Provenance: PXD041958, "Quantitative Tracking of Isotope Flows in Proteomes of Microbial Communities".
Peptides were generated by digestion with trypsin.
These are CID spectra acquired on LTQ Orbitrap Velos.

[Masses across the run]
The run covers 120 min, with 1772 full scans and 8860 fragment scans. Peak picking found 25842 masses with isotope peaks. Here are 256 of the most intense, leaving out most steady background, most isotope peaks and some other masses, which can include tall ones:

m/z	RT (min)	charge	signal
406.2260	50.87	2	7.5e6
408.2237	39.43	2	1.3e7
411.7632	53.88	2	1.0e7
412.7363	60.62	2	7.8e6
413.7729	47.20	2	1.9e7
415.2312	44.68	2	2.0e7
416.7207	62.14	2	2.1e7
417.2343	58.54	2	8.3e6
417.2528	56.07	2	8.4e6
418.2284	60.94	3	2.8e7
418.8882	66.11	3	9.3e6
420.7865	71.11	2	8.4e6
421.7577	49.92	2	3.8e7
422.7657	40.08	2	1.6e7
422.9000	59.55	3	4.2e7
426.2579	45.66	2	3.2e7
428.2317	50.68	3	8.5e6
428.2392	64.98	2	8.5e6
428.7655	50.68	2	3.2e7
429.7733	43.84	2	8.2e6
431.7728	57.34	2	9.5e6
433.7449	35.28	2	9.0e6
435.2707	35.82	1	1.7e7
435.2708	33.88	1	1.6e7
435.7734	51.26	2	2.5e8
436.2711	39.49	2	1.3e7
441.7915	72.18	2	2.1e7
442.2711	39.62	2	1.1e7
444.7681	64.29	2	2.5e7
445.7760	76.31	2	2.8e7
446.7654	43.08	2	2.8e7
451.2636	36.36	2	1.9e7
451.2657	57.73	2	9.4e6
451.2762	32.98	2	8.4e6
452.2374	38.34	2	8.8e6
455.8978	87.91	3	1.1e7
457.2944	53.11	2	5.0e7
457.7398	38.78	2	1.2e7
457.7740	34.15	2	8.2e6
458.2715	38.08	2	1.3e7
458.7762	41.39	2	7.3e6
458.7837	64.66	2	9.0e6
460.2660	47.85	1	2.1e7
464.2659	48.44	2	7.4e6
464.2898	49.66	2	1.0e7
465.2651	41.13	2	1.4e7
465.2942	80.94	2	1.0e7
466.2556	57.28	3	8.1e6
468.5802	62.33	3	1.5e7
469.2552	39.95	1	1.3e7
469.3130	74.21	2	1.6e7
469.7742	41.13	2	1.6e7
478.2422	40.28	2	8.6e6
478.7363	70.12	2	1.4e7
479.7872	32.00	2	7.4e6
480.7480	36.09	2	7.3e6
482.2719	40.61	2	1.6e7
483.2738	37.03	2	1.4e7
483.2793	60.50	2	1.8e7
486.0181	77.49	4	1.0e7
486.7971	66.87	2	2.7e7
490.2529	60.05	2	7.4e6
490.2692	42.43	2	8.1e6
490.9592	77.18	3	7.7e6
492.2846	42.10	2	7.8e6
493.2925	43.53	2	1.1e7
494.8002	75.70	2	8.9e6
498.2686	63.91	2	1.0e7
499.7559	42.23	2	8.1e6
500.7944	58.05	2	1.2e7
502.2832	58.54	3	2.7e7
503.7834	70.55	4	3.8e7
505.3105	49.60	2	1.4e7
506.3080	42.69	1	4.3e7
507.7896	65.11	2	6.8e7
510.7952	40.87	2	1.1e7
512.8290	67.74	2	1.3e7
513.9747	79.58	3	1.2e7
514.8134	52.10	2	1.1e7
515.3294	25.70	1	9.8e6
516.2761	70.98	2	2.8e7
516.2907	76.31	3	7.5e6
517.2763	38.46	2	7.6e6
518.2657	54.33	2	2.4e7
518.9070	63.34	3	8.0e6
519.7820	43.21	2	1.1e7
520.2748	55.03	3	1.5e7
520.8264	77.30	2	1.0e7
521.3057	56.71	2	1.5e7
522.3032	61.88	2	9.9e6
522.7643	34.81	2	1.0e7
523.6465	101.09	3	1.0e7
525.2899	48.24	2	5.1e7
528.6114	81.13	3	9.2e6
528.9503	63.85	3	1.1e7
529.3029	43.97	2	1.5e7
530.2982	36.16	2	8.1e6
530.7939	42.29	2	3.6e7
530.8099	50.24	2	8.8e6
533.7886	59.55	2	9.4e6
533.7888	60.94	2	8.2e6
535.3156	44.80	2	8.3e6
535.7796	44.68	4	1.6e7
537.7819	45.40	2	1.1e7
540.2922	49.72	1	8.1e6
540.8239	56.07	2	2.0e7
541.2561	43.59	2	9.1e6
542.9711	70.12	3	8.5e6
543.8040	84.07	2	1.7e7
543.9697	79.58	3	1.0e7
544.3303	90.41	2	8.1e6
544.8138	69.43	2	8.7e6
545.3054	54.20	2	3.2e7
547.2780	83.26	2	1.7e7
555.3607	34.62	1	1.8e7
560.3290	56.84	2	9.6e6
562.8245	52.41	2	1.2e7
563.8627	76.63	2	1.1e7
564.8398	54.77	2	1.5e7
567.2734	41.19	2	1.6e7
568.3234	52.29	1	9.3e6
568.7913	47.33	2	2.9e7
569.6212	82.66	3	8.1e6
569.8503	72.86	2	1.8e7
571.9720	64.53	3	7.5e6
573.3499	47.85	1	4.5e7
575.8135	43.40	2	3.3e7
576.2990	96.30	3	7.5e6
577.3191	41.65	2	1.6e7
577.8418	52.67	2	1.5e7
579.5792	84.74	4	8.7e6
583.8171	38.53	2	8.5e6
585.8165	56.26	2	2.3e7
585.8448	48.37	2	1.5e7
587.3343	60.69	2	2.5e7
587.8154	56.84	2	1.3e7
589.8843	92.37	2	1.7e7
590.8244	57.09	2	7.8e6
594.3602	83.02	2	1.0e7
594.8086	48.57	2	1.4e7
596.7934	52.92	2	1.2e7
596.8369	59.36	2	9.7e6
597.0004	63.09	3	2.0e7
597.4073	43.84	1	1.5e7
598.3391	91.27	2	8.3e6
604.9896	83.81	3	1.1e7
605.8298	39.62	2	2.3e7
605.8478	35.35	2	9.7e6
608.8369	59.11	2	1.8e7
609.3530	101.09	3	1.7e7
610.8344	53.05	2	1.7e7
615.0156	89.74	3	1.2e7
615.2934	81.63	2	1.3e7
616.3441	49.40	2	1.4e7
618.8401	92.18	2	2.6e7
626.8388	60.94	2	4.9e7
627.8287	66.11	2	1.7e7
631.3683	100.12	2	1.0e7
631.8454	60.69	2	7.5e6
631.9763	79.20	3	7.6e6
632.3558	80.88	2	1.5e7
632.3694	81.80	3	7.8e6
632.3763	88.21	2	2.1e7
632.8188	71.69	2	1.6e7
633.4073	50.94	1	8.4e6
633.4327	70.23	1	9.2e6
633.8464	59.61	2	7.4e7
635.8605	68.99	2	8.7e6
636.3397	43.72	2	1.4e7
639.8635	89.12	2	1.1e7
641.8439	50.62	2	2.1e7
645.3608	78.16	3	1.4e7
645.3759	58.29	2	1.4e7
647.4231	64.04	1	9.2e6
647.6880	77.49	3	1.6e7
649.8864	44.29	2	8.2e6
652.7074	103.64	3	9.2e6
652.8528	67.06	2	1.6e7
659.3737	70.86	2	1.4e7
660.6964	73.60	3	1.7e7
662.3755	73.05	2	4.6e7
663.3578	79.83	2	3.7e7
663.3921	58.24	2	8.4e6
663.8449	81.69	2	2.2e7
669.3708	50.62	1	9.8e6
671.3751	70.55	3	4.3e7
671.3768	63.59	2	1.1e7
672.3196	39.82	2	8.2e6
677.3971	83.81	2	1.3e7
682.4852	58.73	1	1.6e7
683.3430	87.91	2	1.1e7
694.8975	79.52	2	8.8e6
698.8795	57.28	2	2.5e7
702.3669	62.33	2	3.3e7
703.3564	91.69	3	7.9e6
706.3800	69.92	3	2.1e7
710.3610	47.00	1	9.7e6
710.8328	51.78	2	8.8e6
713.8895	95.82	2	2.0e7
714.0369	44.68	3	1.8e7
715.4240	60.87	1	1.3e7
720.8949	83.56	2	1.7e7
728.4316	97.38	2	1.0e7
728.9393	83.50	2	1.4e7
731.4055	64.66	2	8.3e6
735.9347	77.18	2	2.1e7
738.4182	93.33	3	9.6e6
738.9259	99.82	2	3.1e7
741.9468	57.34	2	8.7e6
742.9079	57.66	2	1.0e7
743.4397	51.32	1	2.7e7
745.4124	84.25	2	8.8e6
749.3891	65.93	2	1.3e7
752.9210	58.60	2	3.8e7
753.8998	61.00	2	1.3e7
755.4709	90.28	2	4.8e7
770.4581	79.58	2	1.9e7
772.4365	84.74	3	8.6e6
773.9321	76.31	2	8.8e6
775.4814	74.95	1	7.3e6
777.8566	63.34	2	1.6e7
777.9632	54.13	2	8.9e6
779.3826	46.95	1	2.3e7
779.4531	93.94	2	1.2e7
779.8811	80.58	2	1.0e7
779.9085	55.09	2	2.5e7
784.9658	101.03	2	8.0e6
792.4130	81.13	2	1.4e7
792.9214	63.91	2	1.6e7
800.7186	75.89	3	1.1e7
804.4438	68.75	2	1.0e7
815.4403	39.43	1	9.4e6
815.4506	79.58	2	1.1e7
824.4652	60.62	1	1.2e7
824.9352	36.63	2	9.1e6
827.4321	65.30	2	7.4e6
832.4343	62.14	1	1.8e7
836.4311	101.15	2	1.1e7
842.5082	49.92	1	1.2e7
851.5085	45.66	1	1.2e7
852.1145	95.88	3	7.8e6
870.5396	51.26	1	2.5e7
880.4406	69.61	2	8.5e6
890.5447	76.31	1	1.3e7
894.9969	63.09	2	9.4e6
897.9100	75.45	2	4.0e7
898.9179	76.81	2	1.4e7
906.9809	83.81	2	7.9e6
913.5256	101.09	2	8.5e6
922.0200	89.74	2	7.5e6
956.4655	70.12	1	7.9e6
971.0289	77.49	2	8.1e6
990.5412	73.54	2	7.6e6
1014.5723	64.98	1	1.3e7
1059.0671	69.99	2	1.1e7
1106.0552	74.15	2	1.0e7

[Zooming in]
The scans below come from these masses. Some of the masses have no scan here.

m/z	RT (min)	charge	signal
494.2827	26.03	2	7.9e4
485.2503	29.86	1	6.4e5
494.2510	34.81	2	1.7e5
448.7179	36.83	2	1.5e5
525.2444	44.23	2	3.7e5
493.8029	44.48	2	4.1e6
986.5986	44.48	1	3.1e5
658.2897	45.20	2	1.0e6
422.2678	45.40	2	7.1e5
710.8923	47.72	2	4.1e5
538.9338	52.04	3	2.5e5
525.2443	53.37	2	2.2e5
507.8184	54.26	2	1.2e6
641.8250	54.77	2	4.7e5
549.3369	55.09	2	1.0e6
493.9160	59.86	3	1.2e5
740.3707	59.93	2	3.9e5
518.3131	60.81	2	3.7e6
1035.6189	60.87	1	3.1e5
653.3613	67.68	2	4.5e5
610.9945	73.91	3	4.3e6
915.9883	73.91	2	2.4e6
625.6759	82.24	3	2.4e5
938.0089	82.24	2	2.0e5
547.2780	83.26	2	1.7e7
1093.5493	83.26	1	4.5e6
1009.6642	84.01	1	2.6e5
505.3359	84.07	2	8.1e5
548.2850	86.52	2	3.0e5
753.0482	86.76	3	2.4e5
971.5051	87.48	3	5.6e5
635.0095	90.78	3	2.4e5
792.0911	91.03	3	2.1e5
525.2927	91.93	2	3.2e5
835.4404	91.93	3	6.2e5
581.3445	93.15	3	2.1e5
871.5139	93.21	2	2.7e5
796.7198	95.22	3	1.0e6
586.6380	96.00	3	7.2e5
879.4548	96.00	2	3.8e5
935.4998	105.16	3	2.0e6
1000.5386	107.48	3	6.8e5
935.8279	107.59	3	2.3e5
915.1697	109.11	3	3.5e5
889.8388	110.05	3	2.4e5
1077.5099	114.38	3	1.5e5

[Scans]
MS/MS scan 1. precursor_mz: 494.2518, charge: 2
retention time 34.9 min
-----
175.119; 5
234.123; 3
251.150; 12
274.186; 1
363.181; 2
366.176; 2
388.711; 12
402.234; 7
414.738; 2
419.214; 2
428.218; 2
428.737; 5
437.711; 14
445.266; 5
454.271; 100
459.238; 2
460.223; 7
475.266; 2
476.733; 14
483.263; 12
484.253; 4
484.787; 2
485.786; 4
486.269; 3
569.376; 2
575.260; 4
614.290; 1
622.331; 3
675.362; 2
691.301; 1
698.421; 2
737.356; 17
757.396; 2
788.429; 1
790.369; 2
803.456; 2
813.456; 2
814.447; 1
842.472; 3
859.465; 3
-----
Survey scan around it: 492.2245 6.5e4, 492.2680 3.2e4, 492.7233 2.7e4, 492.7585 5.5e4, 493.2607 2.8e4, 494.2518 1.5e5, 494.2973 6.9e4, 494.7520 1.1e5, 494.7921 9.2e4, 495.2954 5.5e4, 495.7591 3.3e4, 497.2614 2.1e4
Best hit: LHDQYGVR
Assignment confidence: 80%
Also possible: n/a
Fragment matches: 175.12 y(1), 251.15 b(2), 274.19 y(2), 366.18 b(3), 437.71 y(7)++, 622.33 y(5), 737.36 y(6)

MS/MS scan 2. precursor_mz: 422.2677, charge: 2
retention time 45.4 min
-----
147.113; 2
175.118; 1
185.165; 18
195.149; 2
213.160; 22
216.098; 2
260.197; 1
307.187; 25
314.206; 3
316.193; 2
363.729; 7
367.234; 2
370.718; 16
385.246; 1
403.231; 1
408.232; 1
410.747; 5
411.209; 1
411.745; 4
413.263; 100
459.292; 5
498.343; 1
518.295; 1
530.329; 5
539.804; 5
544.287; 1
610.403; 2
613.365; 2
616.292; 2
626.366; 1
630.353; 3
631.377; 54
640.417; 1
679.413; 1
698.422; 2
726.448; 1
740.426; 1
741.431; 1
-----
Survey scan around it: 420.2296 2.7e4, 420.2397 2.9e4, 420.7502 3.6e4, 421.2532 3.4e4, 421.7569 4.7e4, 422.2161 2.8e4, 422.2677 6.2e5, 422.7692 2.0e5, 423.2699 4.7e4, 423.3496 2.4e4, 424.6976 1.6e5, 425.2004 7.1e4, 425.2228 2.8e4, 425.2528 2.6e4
Best hit: VLTAAQLK
Assignment confidence: 99%
Also possible: n/a
Fragment matches: 147.11 y(1), 185.17 a(2), 195.15 b(2)-H2O, 213.16 b(2), 260.20 y(2), 307.19 y(6)-H2O++, 314.21 b(3), 316.19 y(6)++, 363.73 y(7)-H2O++, 367.23 b(4)-H2O, 385.25 b(4), 413.26 p-H2O++, 459.29 y(4), 530.33 y(5), 613.37 y(6)-H2O, 631.38 y(6), 679.41 b(7)-H2O, 726.45 y(7)-H2O

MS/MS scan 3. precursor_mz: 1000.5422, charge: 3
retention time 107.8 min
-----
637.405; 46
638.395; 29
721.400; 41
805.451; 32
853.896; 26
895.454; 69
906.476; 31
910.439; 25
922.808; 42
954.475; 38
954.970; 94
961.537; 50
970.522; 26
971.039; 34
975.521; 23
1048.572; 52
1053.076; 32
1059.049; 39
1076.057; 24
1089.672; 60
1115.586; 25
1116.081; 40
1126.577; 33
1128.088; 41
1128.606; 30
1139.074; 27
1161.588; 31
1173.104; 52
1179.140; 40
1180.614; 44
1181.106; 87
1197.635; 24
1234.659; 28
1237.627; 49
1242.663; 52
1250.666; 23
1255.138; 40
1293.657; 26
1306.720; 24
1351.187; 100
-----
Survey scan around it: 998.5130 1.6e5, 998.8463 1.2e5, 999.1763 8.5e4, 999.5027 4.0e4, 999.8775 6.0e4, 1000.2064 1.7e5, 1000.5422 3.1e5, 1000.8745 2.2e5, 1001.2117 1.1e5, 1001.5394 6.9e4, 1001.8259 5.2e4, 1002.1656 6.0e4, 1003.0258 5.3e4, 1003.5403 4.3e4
Best hit: GTVEKQTVITLTSFDKELLGQFSSEIK with an M+1 precursor
Assignment confidence: 60%
Also possible: n/a
Fragment matches: 895.45 y(8), 1242.66 y(22)++, 1250.67 y(11), 1306.72 y(23)++

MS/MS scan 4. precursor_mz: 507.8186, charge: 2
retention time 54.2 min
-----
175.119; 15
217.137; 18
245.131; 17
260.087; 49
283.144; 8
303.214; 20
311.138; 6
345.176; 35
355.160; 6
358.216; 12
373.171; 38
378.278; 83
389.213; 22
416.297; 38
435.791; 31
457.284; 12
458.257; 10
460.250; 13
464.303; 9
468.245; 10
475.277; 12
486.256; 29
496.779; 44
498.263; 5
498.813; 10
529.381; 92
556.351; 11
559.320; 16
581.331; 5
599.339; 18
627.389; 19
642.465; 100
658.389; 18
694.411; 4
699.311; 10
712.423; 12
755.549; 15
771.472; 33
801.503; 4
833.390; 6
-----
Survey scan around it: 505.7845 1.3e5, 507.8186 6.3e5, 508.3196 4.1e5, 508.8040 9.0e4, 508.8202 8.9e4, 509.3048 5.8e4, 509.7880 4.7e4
Best hit: EKDIIIKR
Assignment confidence: 85%
Also possible: n/a
Fragment matches: 175.12 y(1), 303.21 y(2), 345.18 a(3), 355.16 b(3)-H2O, 373.17 b(3), 416.30 y(3), 458.26 a(4), 468.25 b(4)-H2O, 486.26 b(4), 498.81 p-H2O++, 529.38 y(4), 581.33 b(5)-H2O, 599.34 b(5), 642.47 y(5), 694.41 b(6)-H2O, 712.42 b(6)

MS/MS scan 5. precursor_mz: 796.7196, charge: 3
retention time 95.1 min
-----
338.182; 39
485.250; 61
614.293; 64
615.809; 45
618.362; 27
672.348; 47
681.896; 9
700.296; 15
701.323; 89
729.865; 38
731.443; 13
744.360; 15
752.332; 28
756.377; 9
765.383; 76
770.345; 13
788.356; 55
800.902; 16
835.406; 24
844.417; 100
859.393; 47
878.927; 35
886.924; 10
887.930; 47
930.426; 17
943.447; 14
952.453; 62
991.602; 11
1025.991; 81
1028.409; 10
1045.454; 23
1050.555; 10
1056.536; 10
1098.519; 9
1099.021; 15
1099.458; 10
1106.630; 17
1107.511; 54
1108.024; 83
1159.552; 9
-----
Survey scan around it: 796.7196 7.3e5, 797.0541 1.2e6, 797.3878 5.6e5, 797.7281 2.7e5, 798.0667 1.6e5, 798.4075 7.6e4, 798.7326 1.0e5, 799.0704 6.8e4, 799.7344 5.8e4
Best hit: AGYRPGEEVSLALDAASSEFYR
Assignment confidence: 99%
Also possible: n/a
Fragment matches: 338.18 y(2), 485.25 y(3), 614.29 y(4), 615.81 b(12)++, 672.35 b(13)++, 701.32 y(5), 729.87 b(14)++, 756.38 b(15)-H2O++, 765.38 b(15)++, 770.35 y(6)-H2O, 788.36 y(6), 800.90 b(16)++, 835.41 b(17)-H2O++, 844.42 b(17)++, 859.39 y(7), 878.93 b(18)-H2O++, 887.93 b(18)++, 930.43 y(8), 943.45 b(19)-H2O++, 952.45 b(19)++, 1025.99 b(20)++, 1045.45 y(9), 1098.52 b(21)-H2O++, 1099.02 b(21)-H2O++ iso1, 1107.51 b(21)++

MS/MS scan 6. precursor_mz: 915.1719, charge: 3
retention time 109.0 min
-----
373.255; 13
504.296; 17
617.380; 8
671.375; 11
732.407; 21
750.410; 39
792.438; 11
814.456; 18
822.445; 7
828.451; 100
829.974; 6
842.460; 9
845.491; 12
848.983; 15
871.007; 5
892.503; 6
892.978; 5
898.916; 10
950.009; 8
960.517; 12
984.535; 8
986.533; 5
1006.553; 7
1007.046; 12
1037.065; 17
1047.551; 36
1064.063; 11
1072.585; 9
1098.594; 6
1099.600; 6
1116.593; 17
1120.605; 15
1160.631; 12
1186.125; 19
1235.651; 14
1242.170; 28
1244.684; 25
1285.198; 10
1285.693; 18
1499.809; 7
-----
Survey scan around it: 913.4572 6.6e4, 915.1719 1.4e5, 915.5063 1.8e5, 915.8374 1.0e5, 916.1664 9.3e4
Best hit: LFPELAGSSTLKPEIISDLDLMVVR
Assignment confidence: 99%
Also possible: n/a
Fragment matches: 373.26 y(3), 504.30 y(4), 617.38 y(5), 671.38 b(6), 732.41 y(6), 750.41 y(13)++, 792.44 b(15)++, 814.46 y(14)++, 828.45 y(23)+++, 845.49 y(7), 848.98 b(16)++, 871.01 y(15)++, 892.50 b(17)++, 950.01 b(18)++, 960.52 y(8), 1006.55 b(19)++, 1007.05 b(19)++ iso1, 1037.07 y(19)++, 1047.55 y(9), 1064.06 b(20)++, 1072.59 y(20)++, 1116.59 b(11), 1120.61 b(21)++, 1160.63 y(10), 1186.13 b(22)++, 1235.65 b(23)++, 1242.17 y(23)++, 1244.68 b(12), 1285.20 b(24)++, 1285.69 b(24)++ iso1, 1499.81 y(13)

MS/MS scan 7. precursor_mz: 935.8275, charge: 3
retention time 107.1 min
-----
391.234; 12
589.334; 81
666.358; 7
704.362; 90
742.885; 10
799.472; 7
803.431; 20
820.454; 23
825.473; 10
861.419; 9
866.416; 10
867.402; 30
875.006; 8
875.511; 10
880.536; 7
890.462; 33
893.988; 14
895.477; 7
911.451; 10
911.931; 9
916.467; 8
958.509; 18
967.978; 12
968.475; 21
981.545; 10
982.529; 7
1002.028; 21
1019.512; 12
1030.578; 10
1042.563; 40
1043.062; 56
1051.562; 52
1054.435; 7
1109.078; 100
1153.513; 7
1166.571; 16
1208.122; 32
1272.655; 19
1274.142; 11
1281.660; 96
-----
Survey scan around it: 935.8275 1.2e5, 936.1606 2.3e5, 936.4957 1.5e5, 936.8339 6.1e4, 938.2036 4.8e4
Best hit: VLPLRSN(+0.98)VPAISQ(+0.98)YVFESVDPTFPK
Assignment confidence: 75%
Also possible: n/a
Fragment matches: 391.23 y(3), 589.33 y(5), 704.36 y(6), 803.43 y(7), 820.45 b(15)++, 890.46 y(8), 893.99 b(16)++, 958.51 b(17)++, 1002.03 b(18)++, 1019.51 y(9), 1042.56 b(19)-H2O++, 1043.06 b(19)-H2O++ iso1, 1051.56 b(19)++, 1109.08 b(20)++, 1166.57 y(10), 1208.12 b(22)++, 1272.66 b(23)-H2O++, 1281.66 b(23)++

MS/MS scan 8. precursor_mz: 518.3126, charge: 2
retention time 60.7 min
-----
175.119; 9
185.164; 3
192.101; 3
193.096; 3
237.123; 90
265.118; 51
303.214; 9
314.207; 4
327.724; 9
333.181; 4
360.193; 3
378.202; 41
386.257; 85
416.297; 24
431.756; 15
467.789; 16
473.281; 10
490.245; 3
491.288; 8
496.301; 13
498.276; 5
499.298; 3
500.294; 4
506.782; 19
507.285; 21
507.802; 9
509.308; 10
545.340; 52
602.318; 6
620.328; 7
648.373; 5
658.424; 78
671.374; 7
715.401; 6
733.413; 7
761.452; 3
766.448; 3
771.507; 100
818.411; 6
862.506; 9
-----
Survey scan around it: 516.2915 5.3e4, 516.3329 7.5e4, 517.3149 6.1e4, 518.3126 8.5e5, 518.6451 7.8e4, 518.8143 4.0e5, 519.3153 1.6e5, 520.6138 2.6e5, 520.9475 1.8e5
Best hit: TYLLELKR
Assignment confidence: 99%
Also possible: n/a
Fragment matches: 175.12 y(1), 237.12 a(2), 265.12 b(2), 303.21 y(2), 360.19 b(3)-H2O, 378.20 b(3), 386.26 y(6)++, 416.30 y(3), 467.79 y(7)++, 491.29 b(4), 509.31 p-H2O++, 545.34 y(4), 602.32 b(5)-H2O, 620.33 b(5), 658.42 y(5), 715.40 b(6)-H2O, 733.41 b(6), 771.51 y(6)

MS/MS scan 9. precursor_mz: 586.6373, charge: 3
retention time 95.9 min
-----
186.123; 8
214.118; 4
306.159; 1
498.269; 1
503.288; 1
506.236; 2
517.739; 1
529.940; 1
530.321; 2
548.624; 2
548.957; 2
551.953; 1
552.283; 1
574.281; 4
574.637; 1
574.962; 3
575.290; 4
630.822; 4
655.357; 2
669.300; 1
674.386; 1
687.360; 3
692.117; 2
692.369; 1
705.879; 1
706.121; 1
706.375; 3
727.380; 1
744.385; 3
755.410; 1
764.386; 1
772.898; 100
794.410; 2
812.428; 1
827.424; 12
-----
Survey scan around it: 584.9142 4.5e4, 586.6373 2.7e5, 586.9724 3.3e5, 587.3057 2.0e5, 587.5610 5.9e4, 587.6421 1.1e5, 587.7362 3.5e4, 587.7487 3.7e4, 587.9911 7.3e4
Best hit: NVGNLLLDHLYAEMR
Assignment confidence: 99%
Also possible: n/a
Fragment matches: 186.12 a(2), 214.12 b(2), 306.16 y(2), 498.27 b(5), 506.24 y(4), 517.74 y(8)++, 548.62 y(14)+++, 548.96 y(14)+++ iso1, 574.28 y(9)++, 630.82 y(10)++, 669.30 y(5), 687.36 y(11)++, 744.39 y(12)++, 772.90 y(13)++

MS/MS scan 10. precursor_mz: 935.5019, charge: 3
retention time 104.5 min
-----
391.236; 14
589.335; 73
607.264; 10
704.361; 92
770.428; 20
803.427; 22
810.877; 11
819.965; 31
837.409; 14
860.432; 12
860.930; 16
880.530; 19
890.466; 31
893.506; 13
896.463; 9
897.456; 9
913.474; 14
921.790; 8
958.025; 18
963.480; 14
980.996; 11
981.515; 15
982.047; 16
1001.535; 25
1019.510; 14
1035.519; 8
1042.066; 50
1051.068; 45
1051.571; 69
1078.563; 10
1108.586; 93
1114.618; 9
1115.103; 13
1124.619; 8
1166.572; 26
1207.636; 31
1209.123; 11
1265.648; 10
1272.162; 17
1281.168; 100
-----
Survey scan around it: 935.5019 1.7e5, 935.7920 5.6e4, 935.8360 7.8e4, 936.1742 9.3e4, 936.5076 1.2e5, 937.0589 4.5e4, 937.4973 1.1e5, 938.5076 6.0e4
Best hit: VLPLRSN(+0.98)VPAISQYVFESVDPTFPK
Assignment confidence: 55%
Also possible: VLPLRSNVPAISQ(+0.98)YVFESVDPTFPK (25%)
Fragment matches (best match): 391.24 y(3), 589.34 y(5), 704.36 y(6), 770.43 b(14)++, 803.43 y(7), 819.97 b(15)++, 880.53 b(8), 890.47 y(8), 893.51 b(16)++, 958.03 b(17)++, 1001.54 b(18)++, 1019.51 y(9), 1042.07 b(19)-H2O++, 1051.07 b(19)++, 1051.57 b(19)++ iso1, 1108.59 b(20)++, 1166.57 y(10), 1207.64 b(22)++, 1265.65 y(11), 1272.16 b(23)-H2O++, 1281.17 b(23)++

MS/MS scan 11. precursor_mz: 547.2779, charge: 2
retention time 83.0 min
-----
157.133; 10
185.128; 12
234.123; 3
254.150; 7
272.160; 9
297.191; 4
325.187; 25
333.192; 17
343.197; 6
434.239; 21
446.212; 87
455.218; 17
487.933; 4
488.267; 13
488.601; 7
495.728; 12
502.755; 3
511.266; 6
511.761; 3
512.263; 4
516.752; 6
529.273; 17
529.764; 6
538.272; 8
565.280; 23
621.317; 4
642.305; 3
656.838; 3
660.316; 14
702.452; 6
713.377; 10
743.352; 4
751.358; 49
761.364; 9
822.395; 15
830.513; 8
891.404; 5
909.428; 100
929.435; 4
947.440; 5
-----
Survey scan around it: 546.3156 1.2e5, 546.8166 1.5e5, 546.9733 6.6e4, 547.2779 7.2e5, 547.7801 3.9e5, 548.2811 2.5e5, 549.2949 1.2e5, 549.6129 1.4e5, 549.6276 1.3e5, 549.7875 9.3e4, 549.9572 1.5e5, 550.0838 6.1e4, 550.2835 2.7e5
Best hit: ALSAWMTWK
Assignment confidence: 99%
Also possible: n/a
Fragment matches: 157.13 a(2), 185.13 b(2), 254.15 b(3)-H2O, 272.16 b(3), 325.19 b(4)-H2O, 333.19 y(2), 343.20 b(4), 434.24 y(3), 446.21 y(7)-H2O++, 455.22 y(7)++, 502.76 y(8)-H2O++, 511.27 b(5)-H2O, 511.76 y(8)++, 512.26 y(8)++ iso1, 529.27 b(5), 538.27 p-H2O++, 565.28 y(4), 642.31 b(6)-H2O, 660.32 b(6), 743.35 b(7)-H2O, 751.36 y(5), 761.36 b(7), 822.40 y(6), 909.43 y(7), 929.44 b(8)-H2O, 947.44 b(8)

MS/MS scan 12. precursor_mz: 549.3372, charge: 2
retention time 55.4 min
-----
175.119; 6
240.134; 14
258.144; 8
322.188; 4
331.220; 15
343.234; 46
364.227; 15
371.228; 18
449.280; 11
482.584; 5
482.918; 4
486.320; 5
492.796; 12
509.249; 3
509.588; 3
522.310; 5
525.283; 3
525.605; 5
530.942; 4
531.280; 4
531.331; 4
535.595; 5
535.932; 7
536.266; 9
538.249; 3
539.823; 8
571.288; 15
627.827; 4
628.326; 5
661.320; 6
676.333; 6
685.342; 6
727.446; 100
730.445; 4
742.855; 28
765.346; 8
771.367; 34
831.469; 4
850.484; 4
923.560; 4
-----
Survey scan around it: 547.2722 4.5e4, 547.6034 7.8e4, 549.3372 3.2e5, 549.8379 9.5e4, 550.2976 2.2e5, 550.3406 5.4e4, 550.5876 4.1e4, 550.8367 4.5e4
Best hit: ISGIPVIKN(+0.98)R
Assignment confidence: 98%
Also possible: n/a
Fragment matches: 175.12 y(1), 240.13 b(3)-H2O, 258.14 b(3), 343.23 a(4), 364.23 y(6)++, 371.23 b(4), 449.28 y(8)++, 492.80 y(9)++, 727.45 y(6), 923.56 b(9)

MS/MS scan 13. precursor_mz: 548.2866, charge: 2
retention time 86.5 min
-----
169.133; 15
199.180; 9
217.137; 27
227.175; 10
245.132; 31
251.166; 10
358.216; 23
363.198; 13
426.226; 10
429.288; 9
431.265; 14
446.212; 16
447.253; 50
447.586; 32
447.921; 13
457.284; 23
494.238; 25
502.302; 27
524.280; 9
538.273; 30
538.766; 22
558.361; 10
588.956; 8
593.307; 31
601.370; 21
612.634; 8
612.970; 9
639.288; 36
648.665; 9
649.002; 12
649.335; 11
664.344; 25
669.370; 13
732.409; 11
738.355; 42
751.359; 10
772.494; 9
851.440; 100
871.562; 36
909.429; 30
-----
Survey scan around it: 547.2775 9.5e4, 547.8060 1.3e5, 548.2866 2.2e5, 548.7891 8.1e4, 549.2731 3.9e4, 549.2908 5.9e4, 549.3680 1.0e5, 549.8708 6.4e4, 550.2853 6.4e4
Best hit: ALSAWMTWK with an M+2 precursor
Assignment confidence: 35%
Also possible: n/a
Fragment matches: 446.21 y(7)-H2O++, 538.27 p-H2O++, 538.77 p-NH3++, 751.36 y(5), 909.43 y(7)

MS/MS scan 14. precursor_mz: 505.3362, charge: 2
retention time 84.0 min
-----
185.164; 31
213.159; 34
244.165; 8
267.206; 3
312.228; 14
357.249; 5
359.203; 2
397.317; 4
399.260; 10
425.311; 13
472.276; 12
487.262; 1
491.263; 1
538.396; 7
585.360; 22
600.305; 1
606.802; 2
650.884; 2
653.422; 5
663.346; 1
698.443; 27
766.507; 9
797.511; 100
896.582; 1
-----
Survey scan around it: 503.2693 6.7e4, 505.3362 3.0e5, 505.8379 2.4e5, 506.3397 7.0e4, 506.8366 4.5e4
Best hit: LVVLLDLPK
Assignment confidence: 99%
Also possible: n/a
Fragment matches: 185.16 a(2), 213.16 b(2), 244.17 y(2), 312.23 b(3), 357.25 y(3), 397.32 a(4), 399.26 y(7)++, 425.31 b(4), 472.28 y(4), 538.40 b(5), 585.36 y(5), 653.42 b(6), 698.44 y(6), 766.51 b(7), 797.51 y(7), 896.58 y(8)

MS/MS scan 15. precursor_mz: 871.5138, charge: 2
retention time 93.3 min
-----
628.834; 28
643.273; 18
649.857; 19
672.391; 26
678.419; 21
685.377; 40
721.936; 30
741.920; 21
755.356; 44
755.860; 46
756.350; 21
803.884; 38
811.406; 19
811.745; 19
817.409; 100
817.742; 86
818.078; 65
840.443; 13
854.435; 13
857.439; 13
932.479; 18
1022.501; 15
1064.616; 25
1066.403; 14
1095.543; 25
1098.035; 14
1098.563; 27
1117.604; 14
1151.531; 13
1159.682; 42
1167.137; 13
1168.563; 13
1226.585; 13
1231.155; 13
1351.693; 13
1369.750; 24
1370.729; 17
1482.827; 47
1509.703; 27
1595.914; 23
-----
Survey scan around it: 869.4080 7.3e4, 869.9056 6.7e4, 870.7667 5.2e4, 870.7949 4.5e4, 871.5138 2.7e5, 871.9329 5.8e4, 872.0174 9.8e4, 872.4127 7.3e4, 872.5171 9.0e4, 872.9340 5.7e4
Best hit: LGEVALPLRDAYALLK
Assignment confidence: 90%
Also possible: n/a
Fragment matches: 649.86 b(12)++, 678.42 y(6), 685.38 b(13)++, 721.94 y(13)++, 741.92 b(14)++, 1064.62 b(10), 1159.68 y(10), 1369.75 b(13), 1482.83 b(14), 1595.91 b(15)

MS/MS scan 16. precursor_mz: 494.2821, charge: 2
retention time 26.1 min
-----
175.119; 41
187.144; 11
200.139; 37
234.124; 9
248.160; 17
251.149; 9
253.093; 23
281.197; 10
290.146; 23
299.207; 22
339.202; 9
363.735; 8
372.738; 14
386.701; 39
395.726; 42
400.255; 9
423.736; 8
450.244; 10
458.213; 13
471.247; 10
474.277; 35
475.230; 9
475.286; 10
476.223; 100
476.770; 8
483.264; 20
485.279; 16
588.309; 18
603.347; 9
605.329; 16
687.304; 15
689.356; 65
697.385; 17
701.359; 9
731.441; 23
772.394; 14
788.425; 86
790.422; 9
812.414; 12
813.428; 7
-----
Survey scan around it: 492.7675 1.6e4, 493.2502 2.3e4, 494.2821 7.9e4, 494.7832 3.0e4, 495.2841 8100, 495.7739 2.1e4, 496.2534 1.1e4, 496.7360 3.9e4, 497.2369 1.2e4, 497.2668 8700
Best hit: unknown

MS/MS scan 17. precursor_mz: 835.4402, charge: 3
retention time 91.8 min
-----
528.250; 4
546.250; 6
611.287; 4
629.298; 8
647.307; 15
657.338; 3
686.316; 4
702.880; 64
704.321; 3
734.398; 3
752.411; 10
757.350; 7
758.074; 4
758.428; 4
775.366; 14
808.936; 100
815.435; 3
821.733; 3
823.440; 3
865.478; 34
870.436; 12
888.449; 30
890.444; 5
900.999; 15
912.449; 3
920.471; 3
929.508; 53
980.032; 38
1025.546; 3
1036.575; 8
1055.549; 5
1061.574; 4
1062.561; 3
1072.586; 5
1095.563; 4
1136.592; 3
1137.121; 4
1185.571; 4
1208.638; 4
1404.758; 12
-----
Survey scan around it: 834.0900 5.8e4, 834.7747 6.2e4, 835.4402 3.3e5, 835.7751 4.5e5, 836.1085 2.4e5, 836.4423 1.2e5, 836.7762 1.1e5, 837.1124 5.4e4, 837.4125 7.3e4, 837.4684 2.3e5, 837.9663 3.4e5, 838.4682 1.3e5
Best hit: TMEALTGALPEPVAIDASLSSFRK
Assignment confidence: 90%
Also possible: n/a
Fragment matches: 528.25 b(5)-H2O, 629.30 b(6)-H2O, 647.31 b(6), 686.32 b(7)-H2O, 704.32 b(7), 757.35 b(8)-H2O, 758.07 y(22)+++, 775.37 b(8), 808.94 y(15)++, 865.48 y(16)++, 870.44 b(9)-H2O, 888.45 b(9), 901.00 y(17)++, 929.51 y(18)++, 980.03 y(19)++, 1036.58 y(20)++

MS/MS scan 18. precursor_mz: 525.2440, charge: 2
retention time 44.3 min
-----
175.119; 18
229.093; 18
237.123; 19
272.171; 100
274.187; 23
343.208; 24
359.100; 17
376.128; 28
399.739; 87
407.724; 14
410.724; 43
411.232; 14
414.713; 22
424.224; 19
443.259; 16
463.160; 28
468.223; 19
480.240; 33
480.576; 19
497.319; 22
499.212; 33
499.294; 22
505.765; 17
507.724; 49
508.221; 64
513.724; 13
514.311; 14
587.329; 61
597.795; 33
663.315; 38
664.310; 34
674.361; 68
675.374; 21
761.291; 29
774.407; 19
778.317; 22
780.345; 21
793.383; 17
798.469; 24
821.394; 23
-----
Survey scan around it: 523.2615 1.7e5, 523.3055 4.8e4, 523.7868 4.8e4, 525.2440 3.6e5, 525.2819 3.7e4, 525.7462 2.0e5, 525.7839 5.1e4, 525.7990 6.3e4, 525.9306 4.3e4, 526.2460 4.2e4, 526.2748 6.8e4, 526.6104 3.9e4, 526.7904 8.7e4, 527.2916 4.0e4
Best hit: NNM(+15.99)SPFAPR
Assignment confidence: 99%
Also possible: n/a
Fragment matches: 175.12 y(1), 229.09 b(2), 272.17 y(2), 343.21 y(3), 359.10 b(3)-NH3, 376.13 b(3), 463.16 b(4), 468.22 y(8)++, 587.33 y(5), 674.36 y(6), 761.29 b(7)-NH3, 778.32 b(7), 821.39 y(7)

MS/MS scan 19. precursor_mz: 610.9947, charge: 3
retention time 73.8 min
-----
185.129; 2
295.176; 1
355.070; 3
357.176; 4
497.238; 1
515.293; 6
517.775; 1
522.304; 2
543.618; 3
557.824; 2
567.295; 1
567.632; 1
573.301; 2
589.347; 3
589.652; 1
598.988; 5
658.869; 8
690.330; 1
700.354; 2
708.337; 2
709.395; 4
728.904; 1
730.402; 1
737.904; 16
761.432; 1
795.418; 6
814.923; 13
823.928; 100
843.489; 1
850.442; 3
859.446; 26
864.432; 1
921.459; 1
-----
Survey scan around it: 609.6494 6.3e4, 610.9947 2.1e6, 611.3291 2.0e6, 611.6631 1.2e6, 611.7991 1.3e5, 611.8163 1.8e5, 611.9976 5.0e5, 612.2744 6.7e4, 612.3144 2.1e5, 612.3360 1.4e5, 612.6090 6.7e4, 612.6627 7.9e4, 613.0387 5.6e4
Best hit: IAGDGTTTATVLAHAIYR
Assignment confidence: 99%
Also possible: n/a
Fragment matches: 185.13 b(2), 357.18 b(4), 497.24 b(6)-H2O, 522.30 y(4), 557.82 y(10)++, 573.30 y(17)+++, 658.87 y(12)++, 709.40 y(13)++, 728.90 y(14)-H2O++, 730.40 y(6), 737.90 y(14)++, 795.42 y(15)++, 814.92 y(16)-H2O++, 823.93 y(16)++, 843.49 y(7), 850.44 y(17)-H2O++, 859.45 y(17)++

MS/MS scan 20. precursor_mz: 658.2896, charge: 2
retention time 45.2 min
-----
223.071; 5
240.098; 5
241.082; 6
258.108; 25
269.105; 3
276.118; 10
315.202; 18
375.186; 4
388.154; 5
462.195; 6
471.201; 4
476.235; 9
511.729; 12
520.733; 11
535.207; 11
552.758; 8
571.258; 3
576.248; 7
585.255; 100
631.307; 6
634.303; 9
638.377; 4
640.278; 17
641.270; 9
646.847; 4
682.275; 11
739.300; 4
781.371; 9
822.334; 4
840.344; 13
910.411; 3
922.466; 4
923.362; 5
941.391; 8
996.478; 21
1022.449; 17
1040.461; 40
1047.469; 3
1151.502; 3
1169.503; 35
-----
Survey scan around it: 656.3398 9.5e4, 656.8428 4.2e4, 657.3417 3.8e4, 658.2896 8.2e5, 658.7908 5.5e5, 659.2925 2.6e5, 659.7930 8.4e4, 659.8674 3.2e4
Best hit: HMHEFGTTVEQ
Assignment confidence: 99%
Also possible: n/a
Fragment matches: 258.11 y(2)-H2O, 269.11 b(2), 276.12 y(2), 375.19 y(3), 388.15 b(3)-H2O, 462.20 b(8)-H2O++, 471.20 b(8)++, 476.24 y(4), 511.73 b(9)-H2O++, 520.73 b(9)++, 535.21 b(4), 576.25 b(10)-H2O++, 585.26 b(10)++, 634.30 y(6), 682.28 b(5), 739.30 b(6), 781.37 y(7), 822.33 b(7)-H2O, 840.34 b(7), 910.41 y(8), 941.39 b(8), 1022.45 b(9)-H2O, 1040.46 b(9), 1047.47 y(9), 1151.50 b(10)-H2O, 1169.50 b(10)

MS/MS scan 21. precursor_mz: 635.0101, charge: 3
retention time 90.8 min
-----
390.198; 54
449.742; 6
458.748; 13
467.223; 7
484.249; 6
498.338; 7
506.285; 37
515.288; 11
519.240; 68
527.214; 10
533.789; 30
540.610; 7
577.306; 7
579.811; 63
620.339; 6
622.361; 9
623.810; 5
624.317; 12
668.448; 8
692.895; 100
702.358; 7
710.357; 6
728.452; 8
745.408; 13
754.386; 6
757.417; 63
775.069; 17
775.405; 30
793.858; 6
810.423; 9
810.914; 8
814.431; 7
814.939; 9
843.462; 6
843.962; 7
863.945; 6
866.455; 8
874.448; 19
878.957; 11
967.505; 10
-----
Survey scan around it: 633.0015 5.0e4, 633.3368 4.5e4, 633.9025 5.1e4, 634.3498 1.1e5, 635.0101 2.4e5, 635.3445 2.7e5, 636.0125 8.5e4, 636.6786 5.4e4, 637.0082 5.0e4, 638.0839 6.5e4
Best hit: HGLPPAQ(+0.98)LTLEILENEK
Assignment confidence: 90%
Also possible: n/a
Fragment matches: 390.20 y(3), 449.74 b(9)-H2O++, 458.75 b(9)++, 506.29 b(10)-H2O++, 515.29 b(10)++, 519.24 y(4), 579.81 b(11)++, 692.90 b(13)++, 702.36 b(7), 745.41 y(6), 757.42 b(14)++, 814.43 b(15)++, 814.94 b(15)++ iso1, 874.45 y(7), 878.96 b(16)++

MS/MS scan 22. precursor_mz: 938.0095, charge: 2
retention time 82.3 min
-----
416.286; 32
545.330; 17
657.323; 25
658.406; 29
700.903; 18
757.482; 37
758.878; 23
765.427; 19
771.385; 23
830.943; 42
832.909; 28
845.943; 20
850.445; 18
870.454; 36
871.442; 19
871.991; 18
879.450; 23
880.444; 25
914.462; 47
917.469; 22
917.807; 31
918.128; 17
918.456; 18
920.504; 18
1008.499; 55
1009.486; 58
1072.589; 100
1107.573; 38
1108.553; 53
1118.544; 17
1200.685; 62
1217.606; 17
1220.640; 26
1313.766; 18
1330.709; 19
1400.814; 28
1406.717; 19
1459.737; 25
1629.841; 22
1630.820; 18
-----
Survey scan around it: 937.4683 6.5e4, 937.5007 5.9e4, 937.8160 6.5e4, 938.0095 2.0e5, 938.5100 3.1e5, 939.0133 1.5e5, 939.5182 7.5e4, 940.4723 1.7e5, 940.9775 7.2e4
Best hit: LTMESLKEGEVLEGIVK
Assignment confidence: 99%
Also possible: n/a
Fragment matches: 416.29 y(4), 545.33 y(5), 657.32 b(6)-H2O, 700.90 y(13)++, 757.48 y(7), 758.88 b(14)++, 765.43 y(14)++, 830.94 y(15)++, 914.46 b(8)-H2O, 1072.59 y(10), 1118.54 b(10), 1200.69 y(11), 1217.61 b(11), 1313.77 y(12), 1400.81 y(13), 1459.74 b(13), 1629.84 b(15)

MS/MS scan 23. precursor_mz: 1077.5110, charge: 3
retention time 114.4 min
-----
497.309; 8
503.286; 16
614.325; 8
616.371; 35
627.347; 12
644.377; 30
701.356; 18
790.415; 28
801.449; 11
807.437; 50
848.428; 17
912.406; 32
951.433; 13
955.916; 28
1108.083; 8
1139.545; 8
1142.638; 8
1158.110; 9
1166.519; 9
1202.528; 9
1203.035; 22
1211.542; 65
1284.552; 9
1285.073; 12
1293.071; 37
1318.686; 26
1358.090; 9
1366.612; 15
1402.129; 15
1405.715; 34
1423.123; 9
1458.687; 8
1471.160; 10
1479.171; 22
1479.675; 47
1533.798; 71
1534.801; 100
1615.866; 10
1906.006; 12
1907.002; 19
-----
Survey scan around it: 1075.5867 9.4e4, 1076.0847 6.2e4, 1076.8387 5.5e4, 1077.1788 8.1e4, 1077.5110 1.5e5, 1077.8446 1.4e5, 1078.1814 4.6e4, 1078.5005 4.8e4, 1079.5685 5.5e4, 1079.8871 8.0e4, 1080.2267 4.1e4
Best hit: NVVLAFYPLDWSPICTNENTCFSNDLPR with an M+2 precursor
Assignment confidence: 90%
Also possible: n/a
Fragment matches: 497.31 b(5), 614.33 y(5), 627.35 b(6)-NH3, 644.38 b(6), 701.36 y(6), 790.42 b(7)-NH3, 807.44 b(7), 848.43 y(7), 912.41 y(16)++, 951.43 y(8), 955.92 y(17)++, 1166.52 y(10), 1202.53 y(21)-H2O++, 1203.04 y(21)-NH3++, 1211.54 y(21)++, 1284.55 y(22)-NH3++, 1293.07 y(22)++, 1318.69 b(11), 1358.09 y(23)-NH3++, 1366.61 y(23)++, 1402.13 y(24)++, 1405.72 b(12), 1458.69 y(25)++, 1615.87 b(14)

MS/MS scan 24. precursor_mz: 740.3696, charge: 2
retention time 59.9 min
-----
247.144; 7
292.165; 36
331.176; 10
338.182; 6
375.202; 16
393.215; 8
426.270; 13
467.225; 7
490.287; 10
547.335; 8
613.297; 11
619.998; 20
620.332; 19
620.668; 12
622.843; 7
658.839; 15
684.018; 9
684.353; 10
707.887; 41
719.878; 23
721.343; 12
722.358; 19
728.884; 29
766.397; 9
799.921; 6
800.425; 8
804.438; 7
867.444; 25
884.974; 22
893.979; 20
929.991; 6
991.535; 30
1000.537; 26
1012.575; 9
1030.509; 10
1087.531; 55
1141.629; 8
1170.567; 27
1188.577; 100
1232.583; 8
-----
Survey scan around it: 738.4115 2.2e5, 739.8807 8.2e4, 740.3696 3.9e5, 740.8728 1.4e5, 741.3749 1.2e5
Best hit: YKTGYTFEEITK
Assignment confidence: 99%
Also possible: n/a
Fragment matches: 292.17 b(2), 375.20 b(3)-H2O, 393.22 b(3), 490.29 y(4), 613.30 b(5), 658.84 y(11)++, 766.40 y(6), 867.44 y(7), 1030.51 y(8), 1087.53 y(9), 1170.57 y(10)-H2O, 1188.58 y(10), 1232.58 b(10)

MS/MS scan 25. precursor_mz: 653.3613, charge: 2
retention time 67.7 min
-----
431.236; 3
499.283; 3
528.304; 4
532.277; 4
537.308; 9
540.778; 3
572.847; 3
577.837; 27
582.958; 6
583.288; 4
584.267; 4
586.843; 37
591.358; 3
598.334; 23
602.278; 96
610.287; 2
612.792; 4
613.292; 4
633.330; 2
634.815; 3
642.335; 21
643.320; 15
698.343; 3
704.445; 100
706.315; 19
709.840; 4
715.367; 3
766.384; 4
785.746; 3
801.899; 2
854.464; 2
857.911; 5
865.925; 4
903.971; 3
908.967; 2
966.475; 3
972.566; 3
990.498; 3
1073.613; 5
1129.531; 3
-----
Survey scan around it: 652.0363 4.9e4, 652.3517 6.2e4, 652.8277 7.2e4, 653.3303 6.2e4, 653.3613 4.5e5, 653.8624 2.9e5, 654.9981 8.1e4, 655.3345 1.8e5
Best hit: ILNHILPGNTVD
Assignment confidence: 85%
Also possible: n/a
Fragment matches: 528.30 b(10)-H2O++, 537.31 b(10)++, 577.84 b(11)-H2O++, 584.27 y(6)-H2O, 586.84 b(11)++, 591.36 b(5), 602.28 y(6), 698.34 y(7)-NH3, 704.45 b(6), 715.37 y(7), 972.57 b(9), 1073.61 b(10)

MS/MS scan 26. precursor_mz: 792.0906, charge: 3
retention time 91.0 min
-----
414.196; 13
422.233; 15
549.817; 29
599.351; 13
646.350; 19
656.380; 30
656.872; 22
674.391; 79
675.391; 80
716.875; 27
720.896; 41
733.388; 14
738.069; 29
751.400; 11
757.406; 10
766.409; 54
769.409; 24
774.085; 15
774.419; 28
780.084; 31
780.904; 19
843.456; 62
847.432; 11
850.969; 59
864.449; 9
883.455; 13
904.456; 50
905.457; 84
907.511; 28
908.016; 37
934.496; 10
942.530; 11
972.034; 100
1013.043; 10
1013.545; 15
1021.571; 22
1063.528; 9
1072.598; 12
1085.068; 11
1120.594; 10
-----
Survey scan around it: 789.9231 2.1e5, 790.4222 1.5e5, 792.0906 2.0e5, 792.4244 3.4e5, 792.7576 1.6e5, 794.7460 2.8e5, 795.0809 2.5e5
Best hit: GSSTVELIFENVRVPESNIVGK
Assignment confidence: 90%
Also possible: n/a
Fragment matches: 414.20 b(5)-H2O, 422.23 y(8)++, 549.82 y(10)++, 599.35 y(11)++, 656.38 y(12)++, 716.88 b(13)++, 720.90 y(13)++, 757.41 b(14)-H2O++, 766.41 b(14)++, 769.41 b(8)-H2O, 843.46 y(8), 850.97 y(15)++, 907.51 y(16)++, 908.02 y(16)++ iso1, 934.50 b(9), 942.53 y(9), 972.03 y(17)++, 1021.57 y(18)++, 1063.53 b(10)

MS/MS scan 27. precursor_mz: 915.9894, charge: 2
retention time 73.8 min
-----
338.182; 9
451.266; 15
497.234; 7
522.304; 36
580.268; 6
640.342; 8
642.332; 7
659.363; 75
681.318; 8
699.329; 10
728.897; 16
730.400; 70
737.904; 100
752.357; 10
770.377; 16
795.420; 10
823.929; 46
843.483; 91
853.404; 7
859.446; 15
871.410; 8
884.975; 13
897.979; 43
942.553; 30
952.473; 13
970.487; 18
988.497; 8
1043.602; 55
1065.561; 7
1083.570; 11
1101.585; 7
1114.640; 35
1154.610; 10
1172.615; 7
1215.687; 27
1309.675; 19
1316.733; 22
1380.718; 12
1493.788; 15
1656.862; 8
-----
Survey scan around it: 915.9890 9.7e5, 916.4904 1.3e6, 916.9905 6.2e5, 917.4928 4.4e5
The same neutral mass as scan 19, in a different charge state and at about the same time. The peaks in common include scan 19's y(4), y(6), y(7), y(14)++, y(15)++, y(16)++ and y(17)++.
Best hit: IAGDGTTTATVLAHAIYR
Assignment confidence: 99%
Also possible: n/a
Fragment matches: 338.18 y(2), 451.27 y(3), 497.23 b(6)-H2O, 522.30 y(4), 642.33 y(5)-NH3, 659.36 y(5), 699.33 b(8)-H2O, 728.90 y(14)-H2O++, 730.40 y(6), 737.90 y(14)++, 795.42 y(15)++, 823.93 y(16)++, 843.48 y(7), 859.45 y(17)++, 871.41 b(10)-H2O, 942.55 y(8), 970.49 b(11)-H2O, 988.50 b(11), 1043.60 y(9), 1083.57 b(12)-H2O, 1101.59 b(12), 1114.64 y(10), 1154.61 b(13)-H2O, 1172.62 b(13), 1215.69 y(11), 1309.68 b(14), 1316.73 y(12), 1380.72 b(15), 1493.79 b(16), 1656.86 b(17)

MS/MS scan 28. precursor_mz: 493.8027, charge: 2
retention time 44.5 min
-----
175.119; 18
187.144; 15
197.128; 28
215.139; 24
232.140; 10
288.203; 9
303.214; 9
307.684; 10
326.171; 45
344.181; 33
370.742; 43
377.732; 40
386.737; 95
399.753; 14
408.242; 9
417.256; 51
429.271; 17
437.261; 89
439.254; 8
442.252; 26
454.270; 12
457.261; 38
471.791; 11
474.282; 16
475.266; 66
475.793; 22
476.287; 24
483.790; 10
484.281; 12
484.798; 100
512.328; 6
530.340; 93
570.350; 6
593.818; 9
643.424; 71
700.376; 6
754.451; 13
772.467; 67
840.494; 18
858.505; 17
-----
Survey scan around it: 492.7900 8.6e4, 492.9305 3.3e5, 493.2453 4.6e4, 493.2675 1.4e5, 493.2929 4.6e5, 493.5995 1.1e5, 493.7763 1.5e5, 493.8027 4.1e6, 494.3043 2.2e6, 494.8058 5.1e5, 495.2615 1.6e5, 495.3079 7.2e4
Best hit: LTEILNRK
Assignment confidence: 99%
Also possible: n/a
Fragment matches: 187.14 a(2), 197.13 b(2)-H2O, 215.14 b(2), 303.21 y(2), 326.17 b(3)-H2O, 344.18 b(3), 377.73 y(6)-H2O++, 386.74 y(6)++, 417.26 y(3), 429.27 a(4), 437.26 y(7)++, 439.25 b(4)-H2O, 457.26 b(4), 484.80 p-H2O++, 512.33 y(4)-H2O, 530.34 y(4), 570.35 b(5), 643.42 y(5), 754.45 y(6)-H2O, 772.47 y(6), 840.49 b(7)

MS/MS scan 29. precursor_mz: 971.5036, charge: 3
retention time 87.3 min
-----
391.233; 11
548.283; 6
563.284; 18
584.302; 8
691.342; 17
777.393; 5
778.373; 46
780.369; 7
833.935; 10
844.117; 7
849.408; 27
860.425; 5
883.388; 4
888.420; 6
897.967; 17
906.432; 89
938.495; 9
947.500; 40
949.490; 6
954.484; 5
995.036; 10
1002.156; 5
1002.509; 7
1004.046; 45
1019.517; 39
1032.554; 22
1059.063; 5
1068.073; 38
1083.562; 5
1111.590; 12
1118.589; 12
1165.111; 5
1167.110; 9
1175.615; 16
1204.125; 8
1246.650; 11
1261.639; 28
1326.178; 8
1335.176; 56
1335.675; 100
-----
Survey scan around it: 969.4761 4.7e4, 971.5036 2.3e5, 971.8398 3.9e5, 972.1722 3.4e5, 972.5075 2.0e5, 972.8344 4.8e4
Best hit: AGPSTGLPTKTEQGDLLQVLGASQGDFPK
Assignment confidence: 90%
Also possible: n/a
Fragment matches: 391.23 y(3), 563.28 y(5), 584.30 b(7), 691.34 y(6), 777.39 b(16)++, 778.37 y(7), 833.94 b(17)++, 849.41 y(8), 888.42 y(9)-H2O, 897.97 b(18)++, 906.43 y(9), 938.50 b(19)-H2O++, 947.50 b(19)++, 995.04 b(20)-H2O++, 1004.05 b(20)++, 1019.52 y(10), 1032.55 b(21)++, 1059.06 b(22)-H2O++, 1068.07 b(22)++, 1111.59 b(23)++, 1118.59 y(11), 1165.11 y(22)++, 1167.11 b(24)-NH3++, 1175.62 b(24)++, 1204.13 b(25)++, 1246.65 y(12), 1261.64 b(26)++, 1326.18 b(27)-H2O++, 1335.18 b(27)++, 1335.68 y(26)-NH3++

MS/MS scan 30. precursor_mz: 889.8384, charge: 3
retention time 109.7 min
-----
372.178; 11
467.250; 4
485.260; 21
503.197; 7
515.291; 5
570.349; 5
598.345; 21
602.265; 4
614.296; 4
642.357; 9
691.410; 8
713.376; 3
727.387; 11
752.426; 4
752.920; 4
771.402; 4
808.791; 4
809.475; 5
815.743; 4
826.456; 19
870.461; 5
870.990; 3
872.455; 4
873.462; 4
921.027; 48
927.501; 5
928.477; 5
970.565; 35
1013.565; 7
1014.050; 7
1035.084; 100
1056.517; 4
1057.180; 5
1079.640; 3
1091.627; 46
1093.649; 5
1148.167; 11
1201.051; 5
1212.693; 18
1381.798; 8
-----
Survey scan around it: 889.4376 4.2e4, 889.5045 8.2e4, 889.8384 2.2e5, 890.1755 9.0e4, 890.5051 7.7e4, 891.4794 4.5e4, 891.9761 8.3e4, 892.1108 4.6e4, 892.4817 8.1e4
Best hit: IEELIEVPVTILSTGVGREETLIR with an M+1 precursor
Assignment confidence: 90%
Also possible: n/a
Fragment matches: 372.18 b(3), 467.25 b(4)-H2O, 485.26 b(4), 570.35 a(5), 598.35 b(5), 727.39 b(6), 808.79 y(22)+++, 826.46 b(7), 921.03 y(17)++, 970.57 y(18)++, 1035.08 y(19)++, 1091.63 y(20)++, 1148.17 y(21)++, 1212.69 y(22)++

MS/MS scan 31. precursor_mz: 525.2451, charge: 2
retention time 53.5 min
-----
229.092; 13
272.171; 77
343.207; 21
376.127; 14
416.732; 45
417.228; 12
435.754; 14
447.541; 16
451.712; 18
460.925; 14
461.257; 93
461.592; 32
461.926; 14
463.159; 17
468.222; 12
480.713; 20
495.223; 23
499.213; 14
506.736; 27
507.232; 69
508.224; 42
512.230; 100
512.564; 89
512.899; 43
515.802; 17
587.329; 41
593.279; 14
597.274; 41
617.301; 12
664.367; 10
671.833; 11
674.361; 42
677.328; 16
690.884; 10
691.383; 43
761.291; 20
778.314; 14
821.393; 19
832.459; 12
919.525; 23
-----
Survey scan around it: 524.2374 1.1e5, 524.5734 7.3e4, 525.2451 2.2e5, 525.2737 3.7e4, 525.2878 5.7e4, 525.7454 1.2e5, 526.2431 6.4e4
Same precursor as scan 18, but 9 min later. The peaks in common include scan 18's b(4), b(7), y(2), y(3), y(5), y(6), y(7) and y(8)++.
Best hit: NNM(+15.99)SPFAPR
Assignment confidence: 99%
Also possible: n/a
Fragment matches: 229.09 b(2), 272.17 y(2), 343.21 y(3), 376.13 b(3), 463.16 b(4), 468.22 y(8)++, 587.33 y(5), 674.36 y(6), 761.29 b(7)-NH3, 778.31 b(7), 821.39 y(7)

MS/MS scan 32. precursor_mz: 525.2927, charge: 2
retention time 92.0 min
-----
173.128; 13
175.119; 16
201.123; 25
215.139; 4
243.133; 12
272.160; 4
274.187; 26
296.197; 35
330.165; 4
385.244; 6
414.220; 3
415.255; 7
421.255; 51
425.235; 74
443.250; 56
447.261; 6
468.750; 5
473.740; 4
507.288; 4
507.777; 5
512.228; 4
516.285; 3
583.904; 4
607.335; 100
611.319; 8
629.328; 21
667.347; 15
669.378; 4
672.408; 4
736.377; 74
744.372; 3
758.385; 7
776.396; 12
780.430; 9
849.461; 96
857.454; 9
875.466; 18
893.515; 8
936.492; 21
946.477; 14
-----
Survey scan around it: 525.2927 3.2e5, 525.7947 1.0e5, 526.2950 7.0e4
Best hit: LSLQ(+0.98)WFVR
Assignment confidence: 99%
Also possible: n/a
Fragment matches: 173.13 a(2), 175.12 y(1), 201.12 b(2), 215.14 LQ(+0.98)-CO internal, 243.13 LQ(+0.98) internal, 274.19 y(2), 296.20 b(3)-H2O, 330.17 SLQ(+0.98) internal, 415.26 a(4), 421.26 y(3), 425.24 y(6)++, 443.25 b(4), 468.75 y(7)++, 516.29 p-H2O++, 607.34 y(4), 611.32 b(5)-H2O, 629.33 b(5), 736.38 y(5), 758.39 b(6)-H2O, 776.40 b(6), 849.46 y(6), 857.45 b(7)-H2O, 875.47 b(7), 936.49 y(7)

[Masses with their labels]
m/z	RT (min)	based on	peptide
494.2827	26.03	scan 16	no label
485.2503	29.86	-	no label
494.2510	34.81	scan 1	LHDQYGVR (uncertain)
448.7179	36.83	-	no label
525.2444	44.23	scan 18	NNM(+15.99)SPFAPR
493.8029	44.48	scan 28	LTEILNRK
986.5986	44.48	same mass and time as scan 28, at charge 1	LTEILNRK
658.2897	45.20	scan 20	HMHEFGTTVEQ
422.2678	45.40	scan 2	VLTAAQLK
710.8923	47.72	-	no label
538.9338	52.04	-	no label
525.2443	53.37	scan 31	NNM(+15.99)SPFAPR
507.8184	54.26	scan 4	EKDIIIKR
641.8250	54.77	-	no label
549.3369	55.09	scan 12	ISGIPVIKN(+0.98)R
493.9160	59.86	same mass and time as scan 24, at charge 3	YKTGYTFEEITK
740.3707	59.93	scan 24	YKTGYTFEEITK
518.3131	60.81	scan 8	TYLLELKR
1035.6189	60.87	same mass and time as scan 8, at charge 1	TYLLELKR
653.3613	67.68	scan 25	ILNHILPGNTVD
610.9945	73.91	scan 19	IAGDGTTTATVLAHAIYR
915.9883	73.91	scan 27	IAGDGTTTATVLAHAIYR
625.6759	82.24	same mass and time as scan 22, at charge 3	LTMESLKEGEVLEGIVK
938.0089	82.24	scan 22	LTMESLKEGEVLEGIVK
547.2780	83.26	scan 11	ALSAWMTWK
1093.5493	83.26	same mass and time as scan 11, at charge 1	ALSAWMTWK
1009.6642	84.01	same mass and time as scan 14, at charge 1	LVVLLDLPK
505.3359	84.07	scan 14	LVVLLDLPK
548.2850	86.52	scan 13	ALSAWMTWK with an M+2 precursor (only a guess)
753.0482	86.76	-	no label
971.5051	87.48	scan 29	AGPSTGLPTKTEQGDLLQVLGASQGDFPK
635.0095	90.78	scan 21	HGLPPAQ(+0.98)LTLEILENEK
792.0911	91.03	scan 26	GSSTVELIFENVRVPESNIVGK
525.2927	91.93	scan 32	LSLQ(+0.98)WFVR
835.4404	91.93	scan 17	TMEALTGALPEPVAIDASLSSFRK
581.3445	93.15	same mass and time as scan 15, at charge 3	LGEVALPLRDAYALLK
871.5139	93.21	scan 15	LGEVALPLRDAYALLK
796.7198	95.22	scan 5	AGYRPGEEVSLALDAASSEFYR
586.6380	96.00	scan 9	NVGNLLLDHLYAEMR
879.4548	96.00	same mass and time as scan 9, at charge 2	NVGNLLLDHLYAEMR
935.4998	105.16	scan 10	VLPLRSN(+0.98)VPAISQYVFESVDPTFPK (uncertain)
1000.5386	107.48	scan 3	GTVEKQTVITLTSFDKELLGQFSSEIK with an M+1 precursor (uncertain)
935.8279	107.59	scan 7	VLPLRSN(+0.98)VPAISQ(+0.98)YVFESVDPTFPK (uncertain)
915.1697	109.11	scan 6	LFPELAGSSTLKPEIISDLDLMVVR
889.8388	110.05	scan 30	IEELIEVPVTILSTGVGREETLIR with an M+1 precursor
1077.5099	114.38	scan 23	NVVLAFYPLDWSPICTNENTCFSNDLPR with an M+2 precursor